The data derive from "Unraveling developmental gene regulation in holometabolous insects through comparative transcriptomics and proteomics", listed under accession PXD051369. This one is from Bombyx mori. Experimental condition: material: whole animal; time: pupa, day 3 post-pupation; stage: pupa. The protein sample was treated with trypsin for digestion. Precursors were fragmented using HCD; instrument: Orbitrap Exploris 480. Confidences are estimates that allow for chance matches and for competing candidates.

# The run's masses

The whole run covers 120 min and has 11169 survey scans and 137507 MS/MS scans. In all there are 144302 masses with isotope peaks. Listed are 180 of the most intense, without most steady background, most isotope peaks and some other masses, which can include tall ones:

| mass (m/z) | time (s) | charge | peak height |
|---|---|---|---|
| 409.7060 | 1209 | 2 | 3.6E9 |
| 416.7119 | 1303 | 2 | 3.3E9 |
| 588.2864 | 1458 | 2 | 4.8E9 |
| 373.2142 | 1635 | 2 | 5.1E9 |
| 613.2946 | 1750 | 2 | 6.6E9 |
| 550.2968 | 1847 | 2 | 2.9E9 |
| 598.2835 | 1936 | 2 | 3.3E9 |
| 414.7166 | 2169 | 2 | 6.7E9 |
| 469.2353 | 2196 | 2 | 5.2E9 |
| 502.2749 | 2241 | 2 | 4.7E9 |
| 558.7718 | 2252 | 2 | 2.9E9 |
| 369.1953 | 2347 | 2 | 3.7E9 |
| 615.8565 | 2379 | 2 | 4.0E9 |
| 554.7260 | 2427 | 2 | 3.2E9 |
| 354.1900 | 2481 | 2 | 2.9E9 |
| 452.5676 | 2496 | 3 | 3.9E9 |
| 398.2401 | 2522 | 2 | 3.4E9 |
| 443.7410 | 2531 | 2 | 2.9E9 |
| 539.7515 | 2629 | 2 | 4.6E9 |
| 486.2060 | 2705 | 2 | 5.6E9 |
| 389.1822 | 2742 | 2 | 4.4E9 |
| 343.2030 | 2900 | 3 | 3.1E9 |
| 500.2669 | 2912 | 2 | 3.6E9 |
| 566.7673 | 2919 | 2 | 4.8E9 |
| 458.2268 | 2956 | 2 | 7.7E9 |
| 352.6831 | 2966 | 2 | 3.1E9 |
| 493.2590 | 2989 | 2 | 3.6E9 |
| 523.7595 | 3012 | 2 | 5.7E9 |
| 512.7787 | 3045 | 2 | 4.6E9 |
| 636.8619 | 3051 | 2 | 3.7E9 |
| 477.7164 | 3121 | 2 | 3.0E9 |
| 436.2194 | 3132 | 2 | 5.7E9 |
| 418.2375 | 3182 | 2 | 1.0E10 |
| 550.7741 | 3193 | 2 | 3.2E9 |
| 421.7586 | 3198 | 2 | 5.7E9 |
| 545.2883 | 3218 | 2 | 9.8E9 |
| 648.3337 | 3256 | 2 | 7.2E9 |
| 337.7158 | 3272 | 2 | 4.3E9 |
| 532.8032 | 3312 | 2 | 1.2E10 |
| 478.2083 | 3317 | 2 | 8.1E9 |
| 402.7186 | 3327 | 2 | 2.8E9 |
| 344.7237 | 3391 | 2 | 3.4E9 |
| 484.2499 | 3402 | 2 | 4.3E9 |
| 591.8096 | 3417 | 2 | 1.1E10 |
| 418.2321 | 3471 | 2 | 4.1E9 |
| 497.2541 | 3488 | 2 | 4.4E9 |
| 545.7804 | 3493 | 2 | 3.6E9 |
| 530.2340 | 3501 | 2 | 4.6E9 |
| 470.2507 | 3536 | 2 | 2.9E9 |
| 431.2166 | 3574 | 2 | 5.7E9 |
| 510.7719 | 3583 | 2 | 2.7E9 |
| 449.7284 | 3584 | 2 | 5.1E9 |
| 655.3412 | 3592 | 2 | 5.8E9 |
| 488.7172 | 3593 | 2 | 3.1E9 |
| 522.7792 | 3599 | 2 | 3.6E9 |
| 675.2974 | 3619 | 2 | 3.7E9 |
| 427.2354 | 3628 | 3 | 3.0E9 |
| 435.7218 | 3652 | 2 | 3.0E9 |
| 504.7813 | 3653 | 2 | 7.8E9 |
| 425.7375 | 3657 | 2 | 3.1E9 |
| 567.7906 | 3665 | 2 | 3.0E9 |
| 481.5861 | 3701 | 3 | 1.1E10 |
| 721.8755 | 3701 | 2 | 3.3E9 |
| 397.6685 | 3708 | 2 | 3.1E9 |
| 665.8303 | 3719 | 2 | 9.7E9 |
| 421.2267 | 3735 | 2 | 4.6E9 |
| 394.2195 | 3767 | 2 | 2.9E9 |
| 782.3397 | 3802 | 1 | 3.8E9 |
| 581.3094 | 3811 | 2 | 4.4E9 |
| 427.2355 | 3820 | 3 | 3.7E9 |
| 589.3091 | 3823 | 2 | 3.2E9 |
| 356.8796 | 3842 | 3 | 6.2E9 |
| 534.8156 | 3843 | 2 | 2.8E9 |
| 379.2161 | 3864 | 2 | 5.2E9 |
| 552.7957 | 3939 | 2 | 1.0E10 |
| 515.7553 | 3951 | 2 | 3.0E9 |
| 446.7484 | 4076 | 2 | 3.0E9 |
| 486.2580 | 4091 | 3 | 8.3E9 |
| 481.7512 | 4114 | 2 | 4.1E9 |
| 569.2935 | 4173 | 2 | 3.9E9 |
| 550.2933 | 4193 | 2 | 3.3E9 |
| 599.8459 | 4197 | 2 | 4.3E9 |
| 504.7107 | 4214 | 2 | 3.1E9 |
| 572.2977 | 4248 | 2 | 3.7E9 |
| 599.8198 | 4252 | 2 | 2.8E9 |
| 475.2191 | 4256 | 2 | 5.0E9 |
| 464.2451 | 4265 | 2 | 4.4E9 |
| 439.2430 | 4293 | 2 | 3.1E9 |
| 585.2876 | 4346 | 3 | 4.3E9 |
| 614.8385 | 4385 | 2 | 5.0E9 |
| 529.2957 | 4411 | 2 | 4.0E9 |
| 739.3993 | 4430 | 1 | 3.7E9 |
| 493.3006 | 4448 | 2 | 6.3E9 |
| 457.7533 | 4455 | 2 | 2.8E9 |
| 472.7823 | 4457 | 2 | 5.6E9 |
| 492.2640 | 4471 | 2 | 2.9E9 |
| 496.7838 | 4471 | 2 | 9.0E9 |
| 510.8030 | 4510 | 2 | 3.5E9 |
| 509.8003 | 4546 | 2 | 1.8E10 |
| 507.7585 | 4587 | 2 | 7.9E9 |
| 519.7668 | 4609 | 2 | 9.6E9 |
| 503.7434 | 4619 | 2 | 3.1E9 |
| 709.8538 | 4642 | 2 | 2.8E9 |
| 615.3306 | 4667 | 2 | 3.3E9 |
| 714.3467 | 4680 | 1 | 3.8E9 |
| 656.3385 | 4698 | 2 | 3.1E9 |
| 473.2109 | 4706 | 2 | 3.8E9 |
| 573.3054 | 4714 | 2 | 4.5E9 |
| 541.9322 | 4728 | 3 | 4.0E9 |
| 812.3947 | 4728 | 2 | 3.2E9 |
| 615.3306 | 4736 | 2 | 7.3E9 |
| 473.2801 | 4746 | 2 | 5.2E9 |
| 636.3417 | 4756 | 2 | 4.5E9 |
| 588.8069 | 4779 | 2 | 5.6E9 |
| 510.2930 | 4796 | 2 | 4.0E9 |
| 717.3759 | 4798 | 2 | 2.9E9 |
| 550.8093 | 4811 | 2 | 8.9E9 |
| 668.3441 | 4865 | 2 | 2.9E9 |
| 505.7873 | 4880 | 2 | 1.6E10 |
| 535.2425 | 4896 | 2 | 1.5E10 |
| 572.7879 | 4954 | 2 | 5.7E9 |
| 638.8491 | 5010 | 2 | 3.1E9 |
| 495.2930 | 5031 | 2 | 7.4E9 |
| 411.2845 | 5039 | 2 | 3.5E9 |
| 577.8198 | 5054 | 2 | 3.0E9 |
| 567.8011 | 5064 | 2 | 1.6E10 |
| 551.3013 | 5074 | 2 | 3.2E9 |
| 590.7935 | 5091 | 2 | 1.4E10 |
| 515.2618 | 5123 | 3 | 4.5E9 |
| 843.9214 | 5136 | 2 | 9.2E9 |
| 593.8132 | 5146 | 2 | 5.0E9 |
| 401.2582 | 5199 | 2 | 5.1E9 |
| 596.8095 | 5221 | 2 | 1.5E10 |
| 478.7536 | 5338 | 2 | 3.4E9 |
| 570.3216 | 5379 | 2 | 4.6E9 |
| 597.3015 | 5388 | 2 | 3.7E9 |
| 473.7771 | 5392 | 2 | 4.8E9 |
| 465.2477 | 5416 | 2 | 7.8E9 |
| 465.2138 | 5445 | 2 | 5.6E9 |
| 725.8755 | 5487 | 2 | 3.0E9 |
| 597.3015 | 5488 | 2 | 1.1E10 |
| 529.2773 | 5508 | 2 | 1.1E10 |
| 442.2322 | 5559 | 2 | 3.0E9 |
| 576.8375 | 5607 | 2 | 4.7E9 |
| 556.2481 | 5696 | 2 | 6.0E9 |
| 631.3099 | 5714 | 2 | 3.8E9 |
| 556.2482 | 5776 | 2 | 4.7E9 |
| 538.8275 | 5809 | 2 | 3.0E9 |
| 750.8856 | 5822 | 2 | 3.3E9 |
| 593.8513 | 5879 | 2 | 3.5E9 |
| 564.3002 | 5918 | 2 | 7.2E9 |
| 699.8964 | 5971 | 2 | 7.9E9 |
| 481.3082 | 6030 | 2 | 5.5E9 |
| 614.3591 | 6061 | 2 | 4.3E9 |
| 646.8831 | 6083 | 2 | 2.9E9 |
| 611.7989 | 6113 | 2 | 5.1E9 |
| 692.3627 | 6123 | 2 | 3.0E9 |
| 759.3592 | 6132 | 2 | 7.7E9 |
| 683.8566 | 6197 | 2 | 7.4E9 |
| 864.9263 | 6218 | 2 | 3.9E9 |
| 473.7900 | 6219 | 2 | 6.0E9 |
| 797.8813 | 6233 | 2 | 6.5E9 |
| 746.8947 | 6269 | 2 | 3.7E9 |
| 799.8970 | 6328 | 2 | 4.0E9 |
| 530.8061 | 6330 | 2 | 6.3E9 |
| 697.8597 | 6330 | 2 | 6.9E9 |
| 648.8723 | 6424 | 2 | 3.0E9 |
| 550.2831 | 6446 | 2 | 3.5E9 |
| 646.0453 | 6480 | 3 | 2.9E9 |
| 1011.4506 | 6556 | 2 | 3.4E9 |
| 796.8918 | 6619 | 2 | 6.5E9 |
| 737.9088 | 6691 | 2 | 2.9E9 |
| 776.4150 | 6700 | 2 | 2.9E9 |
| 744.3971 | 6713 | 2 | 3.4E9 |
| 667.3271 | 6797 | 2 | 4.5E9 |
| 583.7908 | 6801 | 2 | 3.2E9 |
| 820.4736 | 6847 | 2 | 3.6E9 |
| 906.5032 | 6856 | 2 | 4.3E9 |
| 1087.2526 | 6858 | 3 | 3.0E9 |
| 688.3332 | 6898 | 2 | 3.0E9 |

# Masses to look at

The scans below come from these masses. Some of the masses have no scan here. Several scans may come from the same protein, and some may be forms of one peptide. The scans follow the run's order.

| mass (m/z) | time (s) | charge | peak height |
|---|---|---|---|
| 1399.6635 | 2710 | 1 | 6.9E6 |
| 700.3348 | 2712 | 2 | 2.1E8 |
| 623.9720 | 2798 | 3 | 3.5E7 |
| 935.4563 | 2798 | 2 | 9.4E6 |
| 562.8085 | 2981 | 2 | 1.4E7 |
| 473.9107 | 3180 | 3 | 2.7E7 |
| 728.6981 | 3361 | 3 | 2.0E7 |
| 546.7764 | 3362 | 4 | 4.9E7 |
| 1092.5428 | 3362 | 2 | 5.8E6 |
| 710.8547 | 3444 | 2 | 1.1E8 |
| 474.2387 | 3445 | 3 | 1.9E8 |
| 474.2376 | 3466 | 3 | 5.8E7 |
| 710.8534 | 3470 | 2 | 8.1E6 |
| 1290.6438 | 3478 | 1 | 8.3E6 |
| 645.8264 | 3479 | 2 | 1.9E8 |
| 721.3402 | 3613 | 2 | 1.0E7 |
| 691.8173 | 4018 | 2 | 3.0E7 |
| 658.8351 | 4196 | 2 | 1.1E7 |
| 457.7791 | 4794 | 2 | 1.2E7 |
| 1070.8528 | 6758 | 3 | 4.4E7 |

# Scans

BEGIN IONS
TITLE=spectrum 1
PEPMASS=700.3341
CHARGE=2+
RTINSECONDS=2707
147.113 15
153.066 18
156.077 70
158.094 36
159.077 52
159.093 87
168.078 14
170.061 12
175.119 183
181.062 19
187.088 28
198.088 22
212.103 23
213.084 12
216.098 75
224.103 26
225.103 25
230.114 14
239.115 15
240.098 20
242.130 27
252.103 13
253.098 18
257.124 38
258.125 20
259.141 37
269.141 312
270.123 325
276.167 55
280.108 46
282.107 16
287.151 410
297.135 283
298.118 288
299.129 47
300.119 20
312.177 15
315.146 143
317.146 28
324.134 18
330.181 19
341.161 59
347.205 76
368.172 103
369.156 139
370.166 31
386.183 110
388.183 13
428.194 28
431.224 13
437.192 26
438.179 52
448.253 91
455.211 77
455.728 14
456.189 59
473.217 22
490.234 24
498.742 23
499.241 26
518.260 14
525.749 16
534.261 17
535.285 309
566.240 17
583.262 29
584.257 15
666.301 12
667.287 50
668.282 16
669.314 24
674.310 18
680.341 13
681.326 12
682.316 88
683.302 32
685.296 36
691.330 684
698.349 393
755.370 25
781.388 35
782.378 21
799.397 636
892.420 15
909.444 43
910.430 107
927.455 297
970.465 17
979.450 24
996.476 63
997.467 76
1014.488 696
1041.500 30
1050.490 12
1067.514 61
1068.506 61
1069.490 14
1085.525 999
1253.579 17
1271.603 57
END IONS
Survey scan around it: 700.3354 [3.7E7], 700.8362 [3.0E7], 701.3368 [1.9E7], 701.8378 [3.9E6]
Marked peaks: [(175.119, "y1"), (276.167, "y2"), (347.205, "y3"), (448.253, "y4"), (535.285, "y5"), (698.349, "y6"), (799.397, "y7"), (927.455, "y8"), (1014.488, "y9"), (1085.525, "y10"), (1271.603, "y11"), (315.146, "b2"), (386.183, "b3"), (473.217, "b4"), (158.094, "y1-17"), (259.141, "y2-17"), (330.181, "y3-17"), (431.224, "y4-17"), (518.260, "y5-17"), (680.341, "y6-18"), (681.326, "y6-17"), (341.161, "y6-17(2+)"), (781.388, "y7-18"), (909.444, "y8-18"), (910.430, "y8-17"), (996.476, "y9-18"), (997.467, "y9-17"), (498.742, "y9-18(2+)"), (1067.514, "y10-18"), (1068.506, "y10-17"), (534.261, "y10-18(2+)"), (297.135, "b2-18"), (298.118, "b2-17"), (368.172, "b3-18"), (369.156, "b3-17"), (456.189, "b4-17"), (583.262, "b5-18"), (685.296, "b6-17"), (287.151, "a2"), (691.330, "parent-18(2+)"), (159.077, "int. AS"), (198.088, "int. SQ-18"), (212.103, "int. QT-18"), (216.098, "int. SQ"), (230.114, "int. QT"), (258.125, "int. WA"), (317.146, "int. SQT"), (388.183, "int. ASQT"), (159.093, "immonium W"), (499.241, "y9-18(2+) iso1")]
Best candidate: QWASQTYSTATR
How sure: high, 99%
Close rivals: none found
Source protein: Collagen IV NC1 domain-containing protein (A0A8R2LTC3)

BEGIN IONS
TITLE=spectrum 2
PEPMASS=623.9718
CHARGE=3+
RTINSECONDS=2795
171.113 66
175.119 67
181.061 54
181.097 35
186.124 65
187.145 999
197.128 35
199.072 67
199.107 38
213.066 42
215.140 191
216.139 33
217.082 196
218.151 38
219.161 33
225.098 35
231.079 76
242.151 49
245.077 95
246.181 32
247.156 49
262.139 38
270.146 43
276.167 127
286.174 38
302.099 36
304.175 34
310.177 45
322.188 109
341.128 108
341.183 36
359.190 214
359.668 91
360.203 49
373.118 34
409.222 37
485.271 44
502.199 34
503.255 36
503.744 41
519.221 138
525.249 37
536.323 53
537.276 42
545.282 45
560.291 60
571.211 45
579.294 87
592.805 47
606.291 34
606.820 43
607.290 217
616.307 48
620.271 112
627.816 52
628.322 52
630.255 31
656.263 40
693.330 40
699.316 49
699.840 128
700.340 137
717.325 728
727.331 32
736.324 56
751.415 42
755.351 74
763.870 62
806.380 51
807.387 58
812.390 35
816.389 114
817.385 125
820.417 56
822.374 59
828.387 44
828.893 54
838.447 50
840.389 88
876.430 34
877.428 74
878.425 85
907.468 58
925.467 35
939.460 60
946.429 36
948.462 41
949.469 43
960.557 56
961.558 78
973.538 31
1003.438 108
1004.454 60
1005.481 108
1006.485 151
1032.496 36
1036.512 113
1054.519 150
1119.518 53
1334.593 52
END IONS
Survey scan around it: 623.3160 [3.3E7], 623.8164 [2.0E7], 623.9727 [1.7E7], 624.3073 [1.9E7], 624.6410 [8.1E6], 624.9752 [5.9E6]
Marked peaks: [(262.139, "y2"), (359.190, "y3"), (519.221, "y4"), (620.271, "y5"), (717.325, "y6"), (816.389, "y7"), (1119.518, "y10"), (1334.593, "y12"), (736.324, "y13(2+)"), (828.387, "y15(2+)"), (215.140, "b2"), (286.174, "b3"), (536.323, "b5"), (751.415, "b7"), (838.447, "b8"), (925.467, "b9"), (1054.519, "b10"), (341.183, "y3-18"), (502.199, "y4-17"), (699.316, "y6-18"), (727.331, "y13-18(2+)"), (876.430, "y16-17(2+)"), (197.128, "b2-18"), (820.417, "b8-18"), (907.468, "b9-18"), (1036.512, "b10-18"), (187.145, "a2"), (171.113, "int. PT-28"), (181.097, "int. PT-18"), (199.072, "int. SE-18"), (199.107, "int. PT"), (217.082, "int. SE"), (225.098, "int. HS"), (322.188, "int. AIH"), (373.118, "int. C(cam)PD"), (409.222, "int. AIHS"), (828.893, "y15(2+) iso1")]
Best candidate: TIAIHSQSSEVPTC(cam)PDK
How sure: high, 99%
Close rivals: none found
Source protein: Collagen IV NC1 domain-containing protein (A0A8R2LTC3)

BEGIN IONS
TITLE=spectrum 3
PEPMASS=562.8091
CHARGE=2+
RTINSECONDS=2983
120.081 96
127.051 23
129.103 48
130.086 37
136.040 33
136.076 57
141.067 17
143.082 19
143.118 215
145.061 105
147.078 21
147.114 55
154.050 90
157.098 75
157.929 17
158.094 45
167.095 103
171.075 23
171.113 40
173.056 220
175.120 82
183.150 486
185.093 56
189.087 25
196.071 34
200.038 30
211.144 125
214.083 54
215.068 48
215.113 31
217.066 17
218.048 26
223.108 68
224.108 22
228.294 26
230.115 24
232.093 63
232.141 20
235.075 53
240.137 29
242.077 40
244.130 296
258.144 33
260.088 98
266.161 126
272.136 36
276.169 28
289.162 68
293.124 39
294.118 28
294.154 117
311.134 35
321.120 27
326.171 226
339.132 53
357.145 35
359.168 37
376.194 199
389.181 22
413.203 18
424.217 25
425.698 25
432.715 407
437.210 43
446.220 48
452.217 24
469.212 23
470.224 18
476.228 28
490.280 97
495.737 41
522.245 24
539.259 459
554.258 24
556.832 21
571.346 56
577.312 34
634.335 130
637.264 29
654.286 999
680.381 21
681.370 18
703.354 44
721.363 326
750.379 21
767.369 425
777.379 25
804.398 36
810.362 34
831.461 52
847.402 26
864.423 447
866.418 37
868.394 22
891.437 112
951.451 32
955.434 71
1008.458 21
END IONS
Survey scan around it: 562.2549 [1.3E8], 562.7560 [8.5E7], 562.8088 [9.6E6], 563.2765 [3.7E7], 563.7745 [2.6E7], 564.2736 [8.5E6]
Marked peaks: none
Best candidate: unidentified
Part of the spectrum fits: GISM(ox)SGSPFAR, 2+, precursor 563.28. Ions: b2 171.113, y1 175.120, b3 258.144, y4 490.280, y5 577.312, y6 634.335, y7 721.363, y8 868.394, y9 955.434

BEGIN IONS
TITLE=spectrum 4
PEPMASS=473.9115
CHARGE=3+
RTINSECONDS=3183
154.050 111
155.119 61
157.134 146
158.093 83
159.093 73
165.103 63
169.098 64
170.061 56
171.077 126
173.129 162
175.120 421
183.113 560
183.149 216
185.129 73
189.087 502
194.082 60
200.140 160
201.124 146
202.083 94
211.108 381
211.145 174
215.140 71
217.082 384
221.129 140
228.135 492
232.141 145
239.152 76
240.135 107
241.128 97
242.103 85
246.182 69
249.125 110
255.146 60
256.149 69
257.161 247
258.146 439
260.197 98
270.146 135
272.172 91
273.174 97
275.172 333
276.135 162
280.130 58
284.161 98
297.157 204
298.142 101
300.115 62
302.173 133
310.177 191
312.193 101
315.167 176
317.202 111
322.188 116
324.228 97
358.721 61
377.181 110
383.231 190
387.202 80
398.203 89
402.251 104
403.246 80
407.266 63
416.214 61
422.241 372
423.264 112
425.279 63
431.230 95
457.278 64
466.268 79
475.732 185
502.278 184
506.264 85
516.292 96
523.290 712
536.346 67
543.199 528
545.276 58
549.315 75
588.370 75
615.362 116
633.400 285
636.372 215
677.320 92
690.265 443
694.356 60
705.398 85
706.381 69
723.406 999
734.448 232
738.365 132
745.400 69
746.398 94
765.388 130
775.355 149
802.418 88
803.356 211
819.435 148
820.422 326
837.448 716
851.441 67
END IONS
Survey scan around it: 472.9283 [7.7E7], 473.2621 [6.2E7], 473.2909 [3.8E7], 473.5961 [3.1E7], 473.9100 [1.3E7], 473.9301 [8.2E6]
Marked peaks: [(175.120, "y1"), (232.141, "y2"), (402.251, "y4"), (516.292, "y5"), (502.278, "b4"), (615.362, "b5"), (158.093, "y1-17"), (241.128, "b2-17")]
Best candidate: TRPFIEC(cam)NGLGR
How sure: medium, 65%
Close rivals: none found
Source protein: Collagen IV NC1 domain-containing protein (A0A8R2LTC3), if the peptide is right

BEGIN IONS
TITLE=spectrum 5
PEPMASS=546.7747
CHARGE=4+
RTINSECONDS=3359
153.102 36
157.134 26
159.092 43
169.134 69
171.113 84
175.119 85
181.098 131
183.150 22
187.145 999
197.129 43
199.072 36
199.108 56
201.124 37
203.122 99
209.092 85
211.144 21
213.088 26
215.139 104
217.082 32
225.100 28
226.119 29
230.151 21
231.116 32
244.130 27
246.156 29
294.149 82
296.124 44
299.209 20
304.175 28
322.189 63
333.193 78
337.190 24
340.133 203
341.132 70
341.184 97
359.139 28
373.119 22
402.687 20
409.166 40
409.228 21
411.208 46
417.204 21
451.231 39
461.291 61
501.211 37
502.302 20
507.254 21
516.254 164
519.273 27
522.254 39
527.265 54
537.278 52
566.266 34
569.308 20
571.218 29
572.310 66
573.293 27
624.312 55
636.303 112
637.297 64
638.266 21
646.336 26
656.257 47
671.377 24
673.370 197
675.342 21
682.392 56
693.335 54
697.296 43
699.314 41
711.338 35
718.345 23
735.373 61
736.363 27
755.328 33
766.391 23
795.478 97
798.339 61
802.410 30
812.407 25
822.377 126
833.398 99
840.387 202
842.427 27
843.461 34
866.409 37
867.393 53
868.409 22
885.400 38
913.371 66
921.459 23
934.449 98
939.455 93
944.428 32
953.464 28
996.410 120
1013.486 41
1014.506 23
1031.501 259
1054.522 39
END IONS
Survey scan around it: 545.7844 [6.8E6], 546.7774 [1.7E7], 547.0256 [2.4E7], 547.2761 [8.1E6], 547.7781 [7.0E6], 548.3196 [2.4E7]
Against scan 2, this peptide measures about 314.18 Da heavier. Shared peaks include scan 2's b2 and b10. Shifted by that mass: that scan's y3 to 673.370 (y5 here), y4 to 833.398 (y6 here), y5 to 934.449 (y7 here), y6 to 1031.501 (y8 here).
Marked peaks: [(333.193, "y2"), (461.291, "y3"), (673.370, "y5"), (337.190, "y5(2+)"), (833.398, "y6"), (417.204, "y6(2+)"), (934.449, "y7"), (1031.501, "y8"), (516.254, "y8(2+)"), (215.139, "b2"), (1054.522, "b10"), (1013.486, "y8-18"), (507.254, "y8-18(2+)"), (197.129, "b2-18"), (411.208, "b8-17(2+)"), (187.145, "a2"), (322.189, "int. AIH"), (341.132, "int. PTC(cam)-18"), (341.184, "int. PDK"), (359.139, "int. PTC(cam)"), (373.119, "int. C(cam)PD"), (501.211, "int. C(cam)PDK"), (527.265, "int. PDKW"), (571.218, "int. PTC(cam)PD"), (699.314, "int. PTC(cam)PDK"), (159.092, "immonium W")]
Best candidate: TIAIHSQSSEVPTC(cam)PDKWK
How sure: fairly high, 90%
Close rivals: none found
Source protein: Collagen IV NC1 domain-containing protein (A0A8R2LTC3)

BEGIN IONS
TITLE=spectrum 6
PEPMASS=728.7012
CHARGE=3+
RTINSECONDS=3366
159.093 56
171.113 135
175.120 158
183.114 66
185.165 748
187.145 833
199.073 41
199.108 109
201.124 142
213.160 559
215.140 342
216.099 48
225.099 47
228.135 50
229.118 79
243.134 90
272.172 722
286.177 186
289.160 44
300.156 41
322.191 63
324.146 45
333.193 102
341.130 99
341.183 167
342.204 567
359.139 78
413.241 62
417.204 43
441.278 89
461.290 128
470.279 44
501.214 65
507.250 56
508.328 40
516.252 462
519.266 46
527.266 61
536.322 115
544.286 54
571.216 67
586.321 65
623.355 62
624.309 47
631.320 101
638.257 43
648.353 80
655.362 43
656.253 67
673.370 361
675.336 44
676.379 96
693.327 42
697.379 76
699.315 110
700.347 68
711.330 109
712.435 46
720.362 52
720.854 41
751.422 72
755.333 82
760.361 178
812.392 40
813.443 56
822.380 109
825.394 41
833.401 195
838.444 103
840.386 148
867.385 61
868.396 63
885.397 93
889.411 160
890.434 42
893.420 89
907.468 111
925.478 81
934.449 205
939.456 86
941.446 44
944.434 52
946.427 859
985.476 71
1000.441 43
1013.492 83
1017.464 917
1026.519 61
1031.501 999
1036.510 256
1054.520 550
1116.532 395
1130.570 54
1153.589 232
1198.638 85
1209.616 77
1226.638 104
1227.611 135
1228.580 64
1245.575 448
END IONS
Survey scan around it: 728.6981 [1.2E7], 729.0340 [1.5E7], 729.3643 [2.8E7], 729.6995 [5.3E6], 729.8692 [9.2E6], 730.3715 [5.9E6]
The same neutral mass as scan 5, at another charge and at about the same time. Shared peaks include scan 5's y2, y3, y5, y6, y6(2+), y7, y8 and y8(2+).
Marked peaks: [(333.193, "y2"), (461.290, "y3"), (673.370, "y5"), (833.401, "y6"), (417.204, "y6(2+)"), (934.449, "y7"), (1031.501, "y8"), (516.252, "y8(2+)"), (1130.570, "y9"), (893.420, "y15(2+)"), (985.476, "y17(2+)"), (215.140, "b2"), (286.177, "b3"), (536.322, "b5"), (623.355, "b6"), (838.444, "b8"), (925.478, "b9"), (1054.520, "b10"), (1153.589, "b11"), (655.362, "y5-18"), (1013.492, "y8-18"), (507.250, "y8-18(2+)"), (941.446, "y16-17(2+)"), (907.468, "b9-18"), (1036.510, "b10-18"), (187.145, "a2"), (508.328, "a5"), (1026.519, "a10"), (322.191, "int. AIH"), (341.130, "int. PTC(cam)-18"), (341.183, "int. PDK"), (359.139, "int. PTC(cam)"), (501.214, "int. C(cam)PDK"), (527.266, "int. PDKW"), (571.216, "int. PTC(cam)PD"), (699.315, "int. PTC(cam)PDK"), (159.093, "immonium W")]
Best candidate: TIAIHSQSSEVPTC(cam)PDKWK
How sure: high, 99%
Close rivals: none found
Source protein: Collagen IV NC1 domain-containing protein (A0A8R2LTC3)
Probably mixed in: VIEVAGEEDNLNR, 2+, precursor 729.37. Ions: y1 175.120, b2 213.160, b3 342.204, y5 631.320, y6 760.361, y8 946.427, y9 1017.464, y10 1116.532, y11 1245.575

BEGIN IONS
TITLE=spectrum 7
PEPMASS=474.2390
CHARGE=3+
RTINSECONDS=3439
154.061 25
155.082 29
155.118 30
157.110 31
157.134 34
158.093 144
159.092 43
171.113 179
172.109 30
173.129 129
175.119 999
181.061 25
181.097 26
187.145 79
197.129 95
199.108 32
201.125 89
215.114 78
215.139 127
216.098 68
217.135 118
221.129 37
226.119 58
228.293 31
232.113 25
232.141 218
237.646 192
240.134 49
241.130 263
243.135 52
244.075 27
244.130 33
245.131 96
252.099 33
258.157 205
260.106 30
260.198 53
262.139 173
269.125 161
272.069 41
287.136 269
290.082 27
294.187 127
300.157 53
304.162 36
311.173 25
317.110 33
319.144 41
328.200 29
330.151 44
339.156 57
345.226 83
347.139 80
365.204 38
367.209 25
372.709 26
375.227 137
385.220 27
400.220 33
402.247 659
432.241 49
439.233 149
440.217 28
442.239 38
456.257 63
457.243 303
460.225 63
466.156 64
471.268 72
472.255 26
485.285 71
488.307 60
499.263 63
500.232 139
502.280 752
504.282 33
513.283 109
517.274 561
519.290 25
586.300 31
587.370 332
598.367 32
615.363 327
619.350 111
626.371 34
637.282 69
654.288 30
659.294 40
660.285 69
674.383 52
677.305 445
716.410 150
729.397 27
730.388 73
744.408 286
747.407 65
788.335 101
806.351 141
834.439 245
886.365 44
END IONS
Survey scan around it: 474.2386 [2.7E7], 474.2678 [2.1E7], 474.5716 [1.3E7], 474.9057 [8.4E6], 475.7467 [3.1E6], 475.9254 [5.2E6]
Marked peaks: [(175.119, "y1"), (232.141, "y2"), (345.226, "y3"), (402.247, "y4"), (517.274, "y5"), (677.305, "y6"), (339.156, "y6(2+)"), (806.351, "y7"), (460.225, "y8(2+)"), (258.157, "b2"), (502.280, "b4"), (615.363, "b5"), (744.408, "b6"), (372.709, "b6(2+)"), (157.110, "y1-18"), (158.093, "y1-17"), (215.114, "y2-17"), (328.200, "y3-17"), (385.220, "y4-17"), (660.285, "y6-17"), (788.335, "y7-18"), (241.130, "b2-17"), (587.370, "a5"), (716.410, "a6"), (171.113, "int. GL"), (215.139, "int. IE-28"), (217.135, "int. PF-28"), (243.135, "int. IE"), (245.131, "int. PF"), (272.069, "int. EC(cam)-18"), (290.082, "int. EC(cam)")]
Best candidate: TRPFIEC(cam)N(deam)GLGR
How sure: high, 99%
Close rivals: none found
Source protein: Collagen IV NC1 domain-containing protein (A0A8R2LTC3)

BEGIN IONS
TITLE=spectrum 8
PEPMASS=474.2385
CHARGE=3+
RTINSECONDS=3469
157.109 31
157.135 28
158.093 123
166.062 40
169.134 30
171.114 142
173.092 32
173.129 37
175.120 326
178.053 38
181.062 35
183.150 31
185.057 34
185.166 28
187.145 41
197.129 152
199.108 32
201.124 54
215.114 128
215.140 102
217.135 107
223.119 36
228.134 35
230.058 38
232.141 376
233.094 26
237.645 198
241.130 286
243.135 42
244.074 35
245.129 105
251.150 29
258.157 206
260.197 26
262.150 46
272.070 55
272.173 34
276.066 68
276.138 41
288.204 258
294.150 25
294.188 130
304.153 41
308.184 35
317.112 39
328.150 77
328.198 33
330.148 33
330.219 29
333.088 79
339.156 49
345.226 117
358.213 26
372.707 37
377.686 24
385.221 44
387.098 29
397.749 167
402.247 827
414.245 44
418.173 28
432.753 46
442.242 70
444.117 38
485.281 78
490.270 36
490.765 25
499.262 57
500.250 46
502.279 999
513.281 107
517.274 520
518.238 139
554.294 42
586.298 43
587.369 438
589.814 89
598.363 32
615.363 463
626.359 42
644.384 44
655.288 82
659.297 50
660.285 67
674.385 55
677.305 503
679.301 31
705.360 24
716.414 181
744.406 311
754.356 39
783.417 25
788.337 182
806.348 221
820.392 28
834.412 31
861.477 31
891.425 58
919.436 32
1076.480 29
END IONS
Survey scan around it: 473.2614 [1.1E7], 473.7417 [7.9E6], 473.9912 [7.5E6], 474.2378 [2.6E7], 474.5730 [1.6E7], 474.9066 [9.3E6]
The same precursor as scan 7. The peaks in common include that scan's y1, y2, y3, y4, y5, y6, y6(2+) and y7.
Marked peaks: [(175.120, "y1"), (232.141, "y2"), (345.226, "y3"), (402.247, "y4"), (517.274, "y5"), (677.305, "y6"), (339.156, "y6(2+)"), (806.348, "y7"), (919.436, "y8"), (258.157, "b2"), (502.279, "b4"), (615.363, "b5"), (308.184, "b5(2+)"), (744.406, "b6"), (372.707, "b6(2+)"), (1076.480, "b9"), (157.109, "y1-18"), (158.093, "y1-17"), (215.114, "y2-17"), (328.198, "y3-17"), (385.221, "y4-17"), (500.250, "y5-17"), (660.285, "y6-17"), (788.337, "y7-18"), (241.130, "b2-17"), (587.369, "a5"), (716.414, "a6"), (171.114, "int. GL"), (215.140, "int. IE-28"), (217.135, "int. PF-28"), (228.134, "int. GLG"), (243.135, "int. IE"), (245.129, "int. PF"), (276.066, "int. C(cam)N(deam)"), (333.088, "int. C(cam)N(deam)G"), (358.213, "int. PFI")]
Best candidate: TRPFIEC(cam)N(deam)GLGR
How sure: high, 99%
Close rivals: none found
Source protein: Collagen IV NC1 domain-containing protein (A0A8R2LTC3)

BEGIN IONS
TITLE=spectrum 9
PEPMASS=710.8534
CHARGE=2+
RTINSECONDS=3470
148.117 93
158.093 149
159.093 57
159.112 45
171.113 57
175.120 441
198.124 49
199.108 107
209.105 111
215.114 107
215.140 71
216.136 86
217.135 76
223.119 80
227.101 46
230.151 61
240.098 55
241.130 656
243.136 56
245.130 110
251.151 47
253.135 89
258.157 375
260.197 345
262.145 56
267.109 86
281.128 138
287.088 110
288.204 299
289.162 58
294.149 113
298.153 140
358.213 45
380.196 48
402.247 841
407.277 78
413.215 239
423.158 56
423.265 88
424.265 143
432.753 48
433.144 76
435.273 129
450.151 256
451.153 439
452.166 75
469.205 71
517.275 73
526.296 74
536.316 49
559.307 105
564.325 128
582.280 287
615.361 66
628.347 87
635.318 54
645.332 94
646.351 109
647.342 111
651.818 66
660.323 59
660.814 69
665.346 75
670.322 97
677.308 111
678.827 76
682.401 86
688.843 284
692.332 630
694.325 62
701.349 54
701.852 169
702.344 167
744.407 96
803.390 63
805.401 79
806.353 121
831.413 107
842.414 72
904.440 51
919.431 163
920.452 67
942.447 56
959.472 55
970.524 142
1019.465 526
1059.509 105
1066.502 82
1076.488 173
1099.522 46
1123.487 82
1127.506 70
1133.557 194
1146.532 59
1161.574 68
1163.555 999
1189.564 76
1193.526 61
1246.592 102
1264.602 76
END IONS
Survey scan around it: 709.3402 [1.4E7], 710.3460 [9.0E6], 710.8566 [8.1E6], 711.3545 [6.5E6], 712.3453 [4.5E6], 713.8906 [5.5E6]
Same neutral mass as scan 8, at another charge and at about the same time. Recurring here: scan 8's b6, b9, y1, y4, y5, y6, y7 and y8.
Marked peaks: [(175.120, "y1"), (402.247, "y4"), (517.275, "y5"), (677.308, "y6"), (806.353, "y7"), (919.431, "y8"), (1066.502, "y9"), (1163.555, "y10"), (582.280, "y10(2+)"), (258.157, "b2"), (615.361, "b5"), (744.407, "b6"), (904.440, "b7"), (1019.465, "b8"), (1076.488, "b9"), (1189.564, "b10"), (1246.592, "b11"), (158.093, "y1-17"), (215.114, "y2-17"), (1146.532, "y10-17"), (651.818, "y11-17(2+)"), (241.130, "b2-17"), (1161.574, "a10"), (701.852, "parent-18(2+)"), (702.344, "parent-17(2+)"), (171.113, "int. GL"), (215.140, "int. IE-28"), (217.135, "int. PF-28"), (243.136, "int. IE"), (245.130, "int. PF"), (358.213, "int. PFI")]
Best candidate: TRPFIEC(cam)N(deam)GLGR
How sure: high, 99%
Close rivals: none found
Source protein: Collagen IV NC1 domain-containing protein (A0A8R2LTC3)

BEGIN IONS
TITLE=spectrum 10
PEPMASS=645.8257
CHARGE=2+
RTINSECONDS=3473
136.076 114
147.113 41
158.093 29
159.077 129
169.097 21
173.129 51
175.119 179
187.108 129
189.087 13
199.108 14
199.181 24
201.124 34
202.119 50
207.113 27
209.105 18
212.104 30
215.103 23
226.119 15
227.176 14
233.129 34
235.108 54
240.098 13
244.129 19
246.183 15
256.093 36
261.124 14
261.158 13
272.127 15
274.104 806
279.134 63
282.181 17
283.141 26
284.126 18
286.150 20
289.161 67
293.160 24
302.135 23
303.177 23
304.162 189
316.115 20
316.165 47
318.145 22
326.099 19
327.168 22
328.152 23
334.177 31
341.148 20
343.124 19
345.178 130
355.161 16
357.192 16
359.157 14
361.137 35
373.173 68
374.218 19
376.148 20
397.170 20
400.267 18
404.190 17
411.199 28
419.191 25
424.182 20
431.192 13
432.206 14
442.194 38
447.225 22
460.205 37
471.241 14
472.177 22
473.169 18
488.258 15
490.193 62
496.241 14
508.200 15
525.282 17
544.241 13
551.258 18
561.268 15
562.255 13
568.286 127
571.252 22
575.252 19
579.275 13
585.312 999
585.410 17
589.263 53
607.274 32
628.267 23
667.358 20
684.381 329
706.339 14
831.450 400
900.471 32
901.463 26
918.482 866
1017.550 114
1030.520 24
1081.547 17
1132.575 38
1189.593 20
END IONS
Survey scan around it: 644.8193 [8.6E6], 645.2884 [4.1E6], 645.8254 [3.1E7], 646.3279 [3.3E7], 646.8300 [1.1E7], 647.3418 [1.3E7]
Marked peaks: [(175.119, "y1"), (303.177, "y2"), (374.218, "y3"), (488.258, "y4"), (585.312, "y5"), (684.381, "y6"), (831.450, "y7"), (918.482, "y8"), (1017.550, "y9"), (1132.575, "y10"), (1189.593, "y11"), (159.077, "b2"), (274.104, "b3"), (373.173, "b4"), (460.205, "b5"), (607.274, "b6"), (706.339, "b7"), (158.093, "y1-17"), (286.150, "y2-17"), (357.192, "y3-17"), (568.286, "y5-17"), (667.358, "y6-17"), (334.177, "y6-17(2+)"), (900.471, "y8-18"), (901.463, "y8-17"), (256.093, "b3-18"), (355.161, "b4-18"), (442.194, "b5-18"), (589.263, "b6-18"), (345.178, "a4"), (579.275, "a6"), (169.097, "int. VS-18"), (187.108, "int. VS"), (207.113, "int. SF-28"), (212.104, "int. PN"), (215.103, "int. DV"), (235.108, "int. SF"), (272.127, "int. GDV"), (283.141, "int. PNA"), (284.126, "int. DVS-18"), (302.135, "int. DVS"), (359.157, "int. GDVS"), (411.199, "int. PNAQ")]
Best candidate: TGDVSFVPNAQR
How sure: high, 99%
Close rivals: none found
Source protein: Collagen IV NC1 domain-containing protein (A0A8R2LTC3)

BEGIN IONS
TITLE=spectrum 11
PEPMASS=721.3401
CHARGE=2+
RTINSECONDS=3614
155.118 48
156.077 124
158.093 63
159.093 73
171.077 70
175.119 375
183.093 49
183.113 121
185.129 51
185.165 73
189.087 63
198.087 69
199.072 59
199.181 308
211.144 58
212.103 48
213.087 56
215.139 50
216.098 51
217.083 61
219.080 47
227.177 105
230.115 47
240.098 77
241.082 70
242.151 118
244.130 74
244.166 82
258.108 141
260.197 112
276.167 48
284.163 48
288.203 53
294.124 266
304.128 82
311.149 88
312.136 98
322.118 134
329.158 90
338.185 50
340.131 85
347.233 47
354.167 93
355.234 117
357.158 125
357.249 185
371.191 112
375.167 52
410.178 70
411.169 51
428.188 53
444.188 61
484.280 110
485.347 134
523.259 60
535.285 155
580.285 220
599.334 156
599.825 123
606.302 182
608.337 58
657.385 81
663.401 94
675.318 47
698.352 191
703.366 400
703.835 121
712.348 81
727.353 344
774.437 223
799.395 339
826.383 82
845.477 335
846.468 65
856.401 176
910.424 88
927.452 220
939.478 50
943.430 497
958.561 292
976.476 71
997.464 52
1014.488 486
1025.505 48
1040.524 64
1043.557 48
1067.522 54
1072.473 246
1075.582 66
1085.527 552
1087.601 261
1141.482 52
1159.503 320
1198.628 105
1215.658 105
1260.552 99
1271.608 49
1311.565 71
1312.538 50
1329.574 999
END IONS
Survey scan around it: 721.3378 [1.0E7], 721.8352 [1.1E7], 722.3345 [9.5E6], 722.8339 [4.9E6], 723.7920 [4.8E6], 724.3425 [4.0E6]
Compared with scan 1, this peptide measures about 42.01 Da heavier. Recurring here: that scan's y2, y5, y6, y7, y8, y9, y10 and y11. Moved by the same mass: scan 1's b2 to 357.158, b3 to 428.188.
Marked peaks: [(175.119, "y1"), (276.167, "y2"), (535.285, "y5"), (698.352, "y6"), (799.395, "y7"), (927.452, "y8"), (1014.488, "y9"), (1085.527, "y10"), (1271.608, "y11"), (171.077, "b1"), (357.158, "b2"), (428.188, "b3"), (158.093, "y1-17"), (910.424, "y8-17"), (997.464, "y9-17"), (1067.522, "y10-18"), (340.131, "b2-17"), (410.178, "b3-18"), (411.169, "b3-17"), (329.158, "a2"), (159.093, "immonium W")]
Best candidate: (ac)-QWASQTYSTATR
How sure: medium, 80%
Close rivals: none found
Source protein: Collagen IV NC1 domain-containing protein (A0A8R2LTC3), if the peptide is right

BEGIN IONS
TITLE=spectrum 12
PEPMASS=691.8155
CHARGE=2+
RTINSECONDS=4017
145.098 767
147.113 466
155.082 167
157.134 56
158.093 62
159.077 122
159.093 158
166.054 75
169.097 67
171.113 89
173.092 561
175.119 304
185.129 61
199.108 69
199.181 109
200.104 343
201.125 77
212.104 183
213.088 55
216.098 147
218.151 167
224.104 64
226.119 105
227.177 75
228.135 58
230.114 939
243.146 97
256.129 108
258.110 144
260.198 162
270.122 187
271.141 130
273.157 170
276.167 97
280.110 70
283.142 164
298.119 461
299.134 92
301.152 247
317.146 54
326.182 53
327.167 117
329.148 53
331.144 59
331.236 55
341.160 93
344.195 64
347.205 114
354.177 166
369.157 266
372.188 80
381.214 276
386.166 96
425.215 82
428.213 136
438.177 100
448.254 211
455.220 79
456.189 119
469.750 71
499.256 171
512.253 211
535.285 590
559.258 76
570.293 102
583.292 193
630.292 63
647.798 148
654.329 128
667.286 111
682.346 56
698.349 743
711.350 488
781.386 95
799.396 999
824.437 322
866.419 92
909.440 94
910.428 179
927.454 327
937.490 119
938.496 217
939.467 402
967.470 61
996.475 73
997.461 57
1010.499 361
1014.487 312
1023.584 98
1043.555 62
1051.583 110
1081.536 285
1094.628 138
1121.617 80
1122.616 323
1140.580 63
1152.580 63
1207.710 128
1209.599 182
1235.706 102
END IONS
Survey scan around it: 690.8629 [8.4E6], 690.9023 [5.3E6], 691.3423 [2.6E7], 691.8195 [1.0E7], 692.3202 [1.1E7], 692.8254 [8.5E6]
Relative to scan 1, the neutral mass is about 17.04 Da lighter. Recurring here: scan 1's y2, y3, y4, y5, y6, y7, y8 and y9. Shifted by that mass: that scan's b4 to 456.189.
Marked peaks: [(175.119, "y1"), (276.167, "y2"), (347.205, "y3"), (448.254, "y4"), (535.285, "y5"), (698.349, "y6"), (799.396, "y7"), (927.454, "y8"), (1014.487, "y9"), (298.119, "b2"), (369.157, "b3"), (456.189, "b4"), (158.093, "y1-17"), (781.386, "y7-18"), (909.440, "y8-18"), (910.428, "y8-17"), (996.475, "y9-18"), (997.461, "y9-17"), (280.110, "b2-18"), (438.177, "b4-18"), (667.286, "b6-18"), (270.122, "a2"), (341.160, "a3"), (299.134, "int. SQT-18"), (317.146, "int. SQT"), (159.093, "immonium W")]
Best candidate: (pyro)-QWASQTYSTATR
How sure: fairly high, 90%
Close rivals: none found
Source protein: Collagen IV NC1 domain-containing protein (A0A8R2LTC3)

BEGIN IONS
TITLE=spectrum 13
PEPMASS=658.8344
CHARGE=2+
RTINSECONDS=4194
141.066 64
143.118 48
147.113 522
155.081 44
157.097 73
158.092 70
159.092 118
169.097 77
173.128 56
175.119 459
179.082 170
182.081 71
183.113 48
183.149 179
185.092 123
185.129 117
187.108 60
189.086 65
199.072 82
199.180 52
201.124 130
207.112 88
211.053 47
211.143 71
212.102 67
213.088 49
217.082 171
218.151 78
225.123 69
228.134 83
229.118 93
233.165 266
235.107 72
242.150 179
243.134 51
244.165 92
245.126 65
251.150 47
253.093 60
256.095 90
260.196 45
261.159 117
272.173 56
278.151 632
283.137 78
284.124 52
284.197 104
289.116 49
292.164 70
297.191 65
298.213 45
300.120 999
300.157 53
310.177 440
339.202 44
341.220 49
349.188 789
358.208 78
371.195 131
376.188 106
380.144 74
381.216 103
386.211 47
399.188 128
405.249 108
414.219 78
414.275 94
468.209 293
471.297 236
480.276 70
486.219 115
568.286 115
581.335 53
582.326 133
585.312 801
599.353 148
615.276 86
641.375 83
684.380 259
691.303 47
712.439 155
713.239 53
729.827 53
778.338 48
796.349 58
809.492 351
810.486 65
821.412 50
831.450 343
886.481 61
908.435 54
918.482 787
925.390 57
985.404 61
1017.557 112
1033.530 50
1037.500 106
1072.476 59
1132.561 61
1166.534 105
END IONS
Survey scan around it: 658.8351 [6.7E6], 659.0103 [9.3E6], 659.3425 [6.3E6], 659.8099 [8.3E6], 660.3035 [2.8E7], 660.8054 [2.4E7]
Relative to scan 10, the neutral mass is about 26.02 Da heavier. Shared peaks include scan 10's y1, y5, y6, y7, y8 and y9. Moved by the same mass: scan 10's b2 to 185.092, b3 to 300.120, b4 to 399.188, b5 to 486.219.
Marked peaks: [(175.119, "y1"), (585.312, "y5"), (684.380, "y6"), (831.450, "y7"), (918.482, "y8"), (1017.557, "y9"), (185.092, "b2"), (300.120, "b3"), (399.188, "b4"), (486.219, "b5"), (158.092, "y1-17"), (568.286, "y5-17"), (468.209, "b5-18"), (615.276, "b6-18"), (157.097, "a2"), (371.195, "a4")]
Best candidate: (+26)-TGDVSFVPNAQR
How sure: fairly high, 85%
Close rivals: none found
Source protein: Collagen IV NC1 domain-containing protein (A0A8R2LTC3)

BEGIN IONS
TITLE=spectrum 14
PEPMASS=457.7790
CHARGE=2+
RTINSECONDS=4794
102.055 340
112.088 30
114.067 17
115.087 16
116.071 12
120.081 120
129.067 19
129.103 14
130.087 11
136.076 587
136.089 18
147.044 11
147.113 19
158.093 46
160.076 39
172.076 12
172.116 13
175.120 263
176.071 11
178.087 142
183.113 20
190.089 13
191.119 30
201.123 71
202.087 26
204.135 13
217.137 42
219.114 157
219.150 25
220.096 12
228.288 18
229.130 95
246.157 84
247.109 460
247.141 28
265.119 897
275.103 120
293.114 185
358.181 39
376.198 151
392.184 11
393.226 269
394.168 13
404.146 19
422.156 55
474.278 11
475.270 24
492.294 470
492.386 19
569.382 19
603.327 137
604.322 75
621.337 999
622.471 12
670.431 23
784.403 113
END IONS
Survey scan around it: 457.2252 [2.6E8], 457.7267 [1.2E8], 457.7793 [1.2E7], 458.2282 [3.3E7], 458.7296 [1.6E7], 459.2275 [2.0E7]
Marked peaks: none
Best candidate: unknown

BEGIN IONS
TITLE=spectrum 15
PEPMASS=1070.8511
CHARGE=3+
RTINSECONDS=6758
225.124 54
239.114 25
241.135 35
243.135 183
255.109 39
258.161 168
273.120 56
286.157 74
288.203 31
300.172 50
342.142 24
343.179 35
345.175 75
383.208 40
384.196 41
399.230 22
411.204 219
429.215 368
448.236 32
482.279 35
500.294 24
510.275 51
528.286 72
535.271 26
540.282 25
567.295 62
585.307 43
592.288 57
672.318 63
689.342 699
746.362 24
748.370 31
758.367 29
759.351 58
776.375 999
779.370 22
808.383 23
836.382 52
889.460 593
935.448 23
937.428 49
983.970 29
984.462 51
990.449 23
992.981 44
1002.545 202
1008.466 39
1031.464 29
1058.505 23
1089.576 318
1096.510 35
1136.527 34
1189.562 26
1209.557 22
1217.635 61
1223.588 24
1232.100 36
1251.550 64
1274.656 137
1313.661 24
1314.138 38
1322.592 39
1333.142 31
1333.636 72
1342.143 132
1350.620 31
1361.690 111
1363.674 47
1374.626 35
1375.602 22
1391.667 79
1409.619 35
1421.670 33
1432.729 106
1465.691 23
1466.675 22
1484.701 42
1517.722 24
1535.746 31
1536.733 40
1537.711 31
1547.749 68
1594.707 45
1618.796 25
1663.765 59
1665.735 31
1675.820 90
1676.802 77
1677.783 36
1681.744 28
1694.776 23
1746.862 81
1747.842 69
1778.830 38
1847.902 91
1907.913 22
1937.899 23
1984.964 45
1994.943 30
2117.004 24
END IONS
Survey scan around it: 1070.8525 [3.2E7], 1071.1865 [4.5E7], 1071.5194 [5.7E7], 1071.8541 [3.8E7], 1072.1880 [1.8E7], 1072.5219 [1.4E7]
Marked peaks: [(288.203, "y2"), (448.236, "y3"), (535.271, "y4"), (592.288, "y5"), (689.342, "y6"), (345.175, "y6(2+)"), (776.375, "y7"), (889.460, "y8"), (1002.545, "y9"), (1089.576, "y10"), (1217.635, "y11"), (1274.656, "y12"), (1361.690, "y13"), (1432.729, "y14"), (1547.749, "y15"), (1618.796, "y16"), (1675.820, "y17"), (1746.862, "y18"), (1847.902, "y19"), (1984.964, "y20"), (992.981, "y20(2+)"), (1058.505, "y21(2+)"), (1232.100, "y24(2+)"), (1342.143, "y26(2+)"), (1391.667, "y27(2+)"), (1484.701, "y28(2+)"), (243.135, "b2"), (429.215, "b3"), (528.286, "b4"), (585.307, "b5"), (748.370, "b6"), (1363.674, "b11"), (1535.746, "b13"), (1778.830, "b16"), (672.318, "y6-17"), (758.367, "y7-18"), (759.351, "y7-17"), (983.970, "y20-18(2+)"), (984.462, "y20-17(2+)"), (1223.588, "y24-17(2+)"), (1333.142, "y26-18(2+)"), (1333.636, "y26-17(2+)"), (225.124, "b2-18"), (411.204, "b3-18"), (510.275, "b4-18"), (567.295, "b5-18"), (1517.722, "b13-18"), (1096.510, "b21-17(2+)"), (239.114, "int. HT"), (255.109, "int. SGQ-18"), (258.161, "int. WV-28"), (273.120, "int. SGQ"), (286.157, "int. WV"), (300.172, "int. LW"), (343.179, "int. WVG")]
Best candidate: ELWVGYSFLMHTAGADASGQSLISPGSC(cam)LR
How sure: high, 99%
Close rivals: none found
Source protein: Collagen IV NC1 domain-containing protein (A0A8R2LTC3)

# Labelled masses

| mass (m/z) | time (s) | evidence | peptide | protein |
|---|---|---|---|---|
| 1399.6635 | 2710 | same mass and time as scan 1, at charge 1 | QWASQTYSTATR | Collagen IV NC1 domain-containing protein (A0A8R2LTC3) |
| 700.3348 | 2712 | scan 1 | QWASQTYSTATR | Collagen IV NC1 domain-containing protein (A0A8R2LTC3) |
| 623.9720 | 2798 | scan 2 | TIAIHSQSSEVPTC(cam)PDK | Collagen IV NC1 domain-containing protein (A0A8R2LTC3) |
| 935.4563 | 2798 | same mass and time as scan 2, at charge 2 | TIAIHSQSSEVPTC(cam)PDK | Collagen IV NC1 domain-containing protein (A0A8R2LTC3) |
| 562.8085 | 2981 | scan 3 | not assigned | - |
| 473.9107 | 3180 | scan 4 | TRPFIEC(cam)NGLGR (uncertain) | Collagen IV NC1 domain-containing protein (A0A8R2LTC3), if the peptide is right |
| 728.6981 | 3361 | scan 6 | TIAIHSQSSEVPTC(cam)PDKWK | Collagen IV NC1 domain-containing protein (A0A8R2LTC3) |
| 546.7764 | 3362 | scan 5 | TIAIHSQSSEVPTC(cam)PDKWK | Collagen IV NC1 domain-containing protein (A0A8R2LTC3) |
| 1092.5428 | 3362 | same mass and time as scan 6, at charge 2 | TIAIHSQSSEVPTC(cam)PDKWK | Collagen IV NC1 domain-containing protein (A0A8R2LTC3) |
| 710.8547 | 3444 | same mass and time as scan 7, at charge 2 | TRPFIEC(cam)N(deam)GLGR | Collagen IV NC1 domain-containing protein (A0A8R2LTC3) |
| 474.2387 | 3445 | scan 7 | TRPFIEC(cam)N(deam)GLGR | Collagen IV NC1 domain-containing protein (A0A8R2LTC3) |
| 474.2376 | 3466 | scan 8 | TRPFIEC(cam)N(deam)GLGR | Collagen IV NC1 domain-containing protein (A0A8R2LTC3) |
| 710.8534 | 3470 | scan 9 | TRPFIEC(cam)N(deam)GLGR | Collagen IV NC1 domain-containing protein (A0A8R2LTC3) |
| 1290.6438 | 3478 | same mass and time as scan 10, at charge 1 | TGDVSFVPNAQR | Collagen IV NC1 domain-containing protein (A0A8R2LTC3) |
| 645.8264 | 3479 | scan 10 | TGDVSFVPNAQR | Collagen IV NC1 domain-containing protein (A0A8R2LTC3) |
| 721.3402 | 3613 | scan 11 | (ac)-QWASQTYSTATR (uncertain) | Collagen IV NC1 domain-containing protein (A0A8R2LTC3), if the peptide is right |
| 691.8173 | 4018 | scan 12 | (pyro)-QWASQTYSTATR | Collagen IV NC1 domain-containing protein (A0A8R2LTC3) |
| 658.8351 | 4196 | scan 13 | (+26)-TGDVSFVPNAQR | Collagen IV NC1 domain-containing protein (A0A8R2LTC3) |
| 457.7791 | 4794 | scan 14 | not assigned | - |
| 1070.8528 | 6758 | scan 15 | ELWVGYSFLMHTAGADASGQSLISPGSC(cam)LR | Collagen IV NC1 domain-containing protein (A0A8R2LTC3) |

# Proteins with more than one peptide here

- Scans 1, 2, 5, 6, 7, 8, 9, 10, 12, 13 and 15: 6 peptides of Collagen IV NC1 domain-containing protein (A0A8R2LTC3). These scans cover residues 1641-1689, 1693-1704 and 1750-1773 of its 1806 residues. Scans 4 and 11 may belong here too.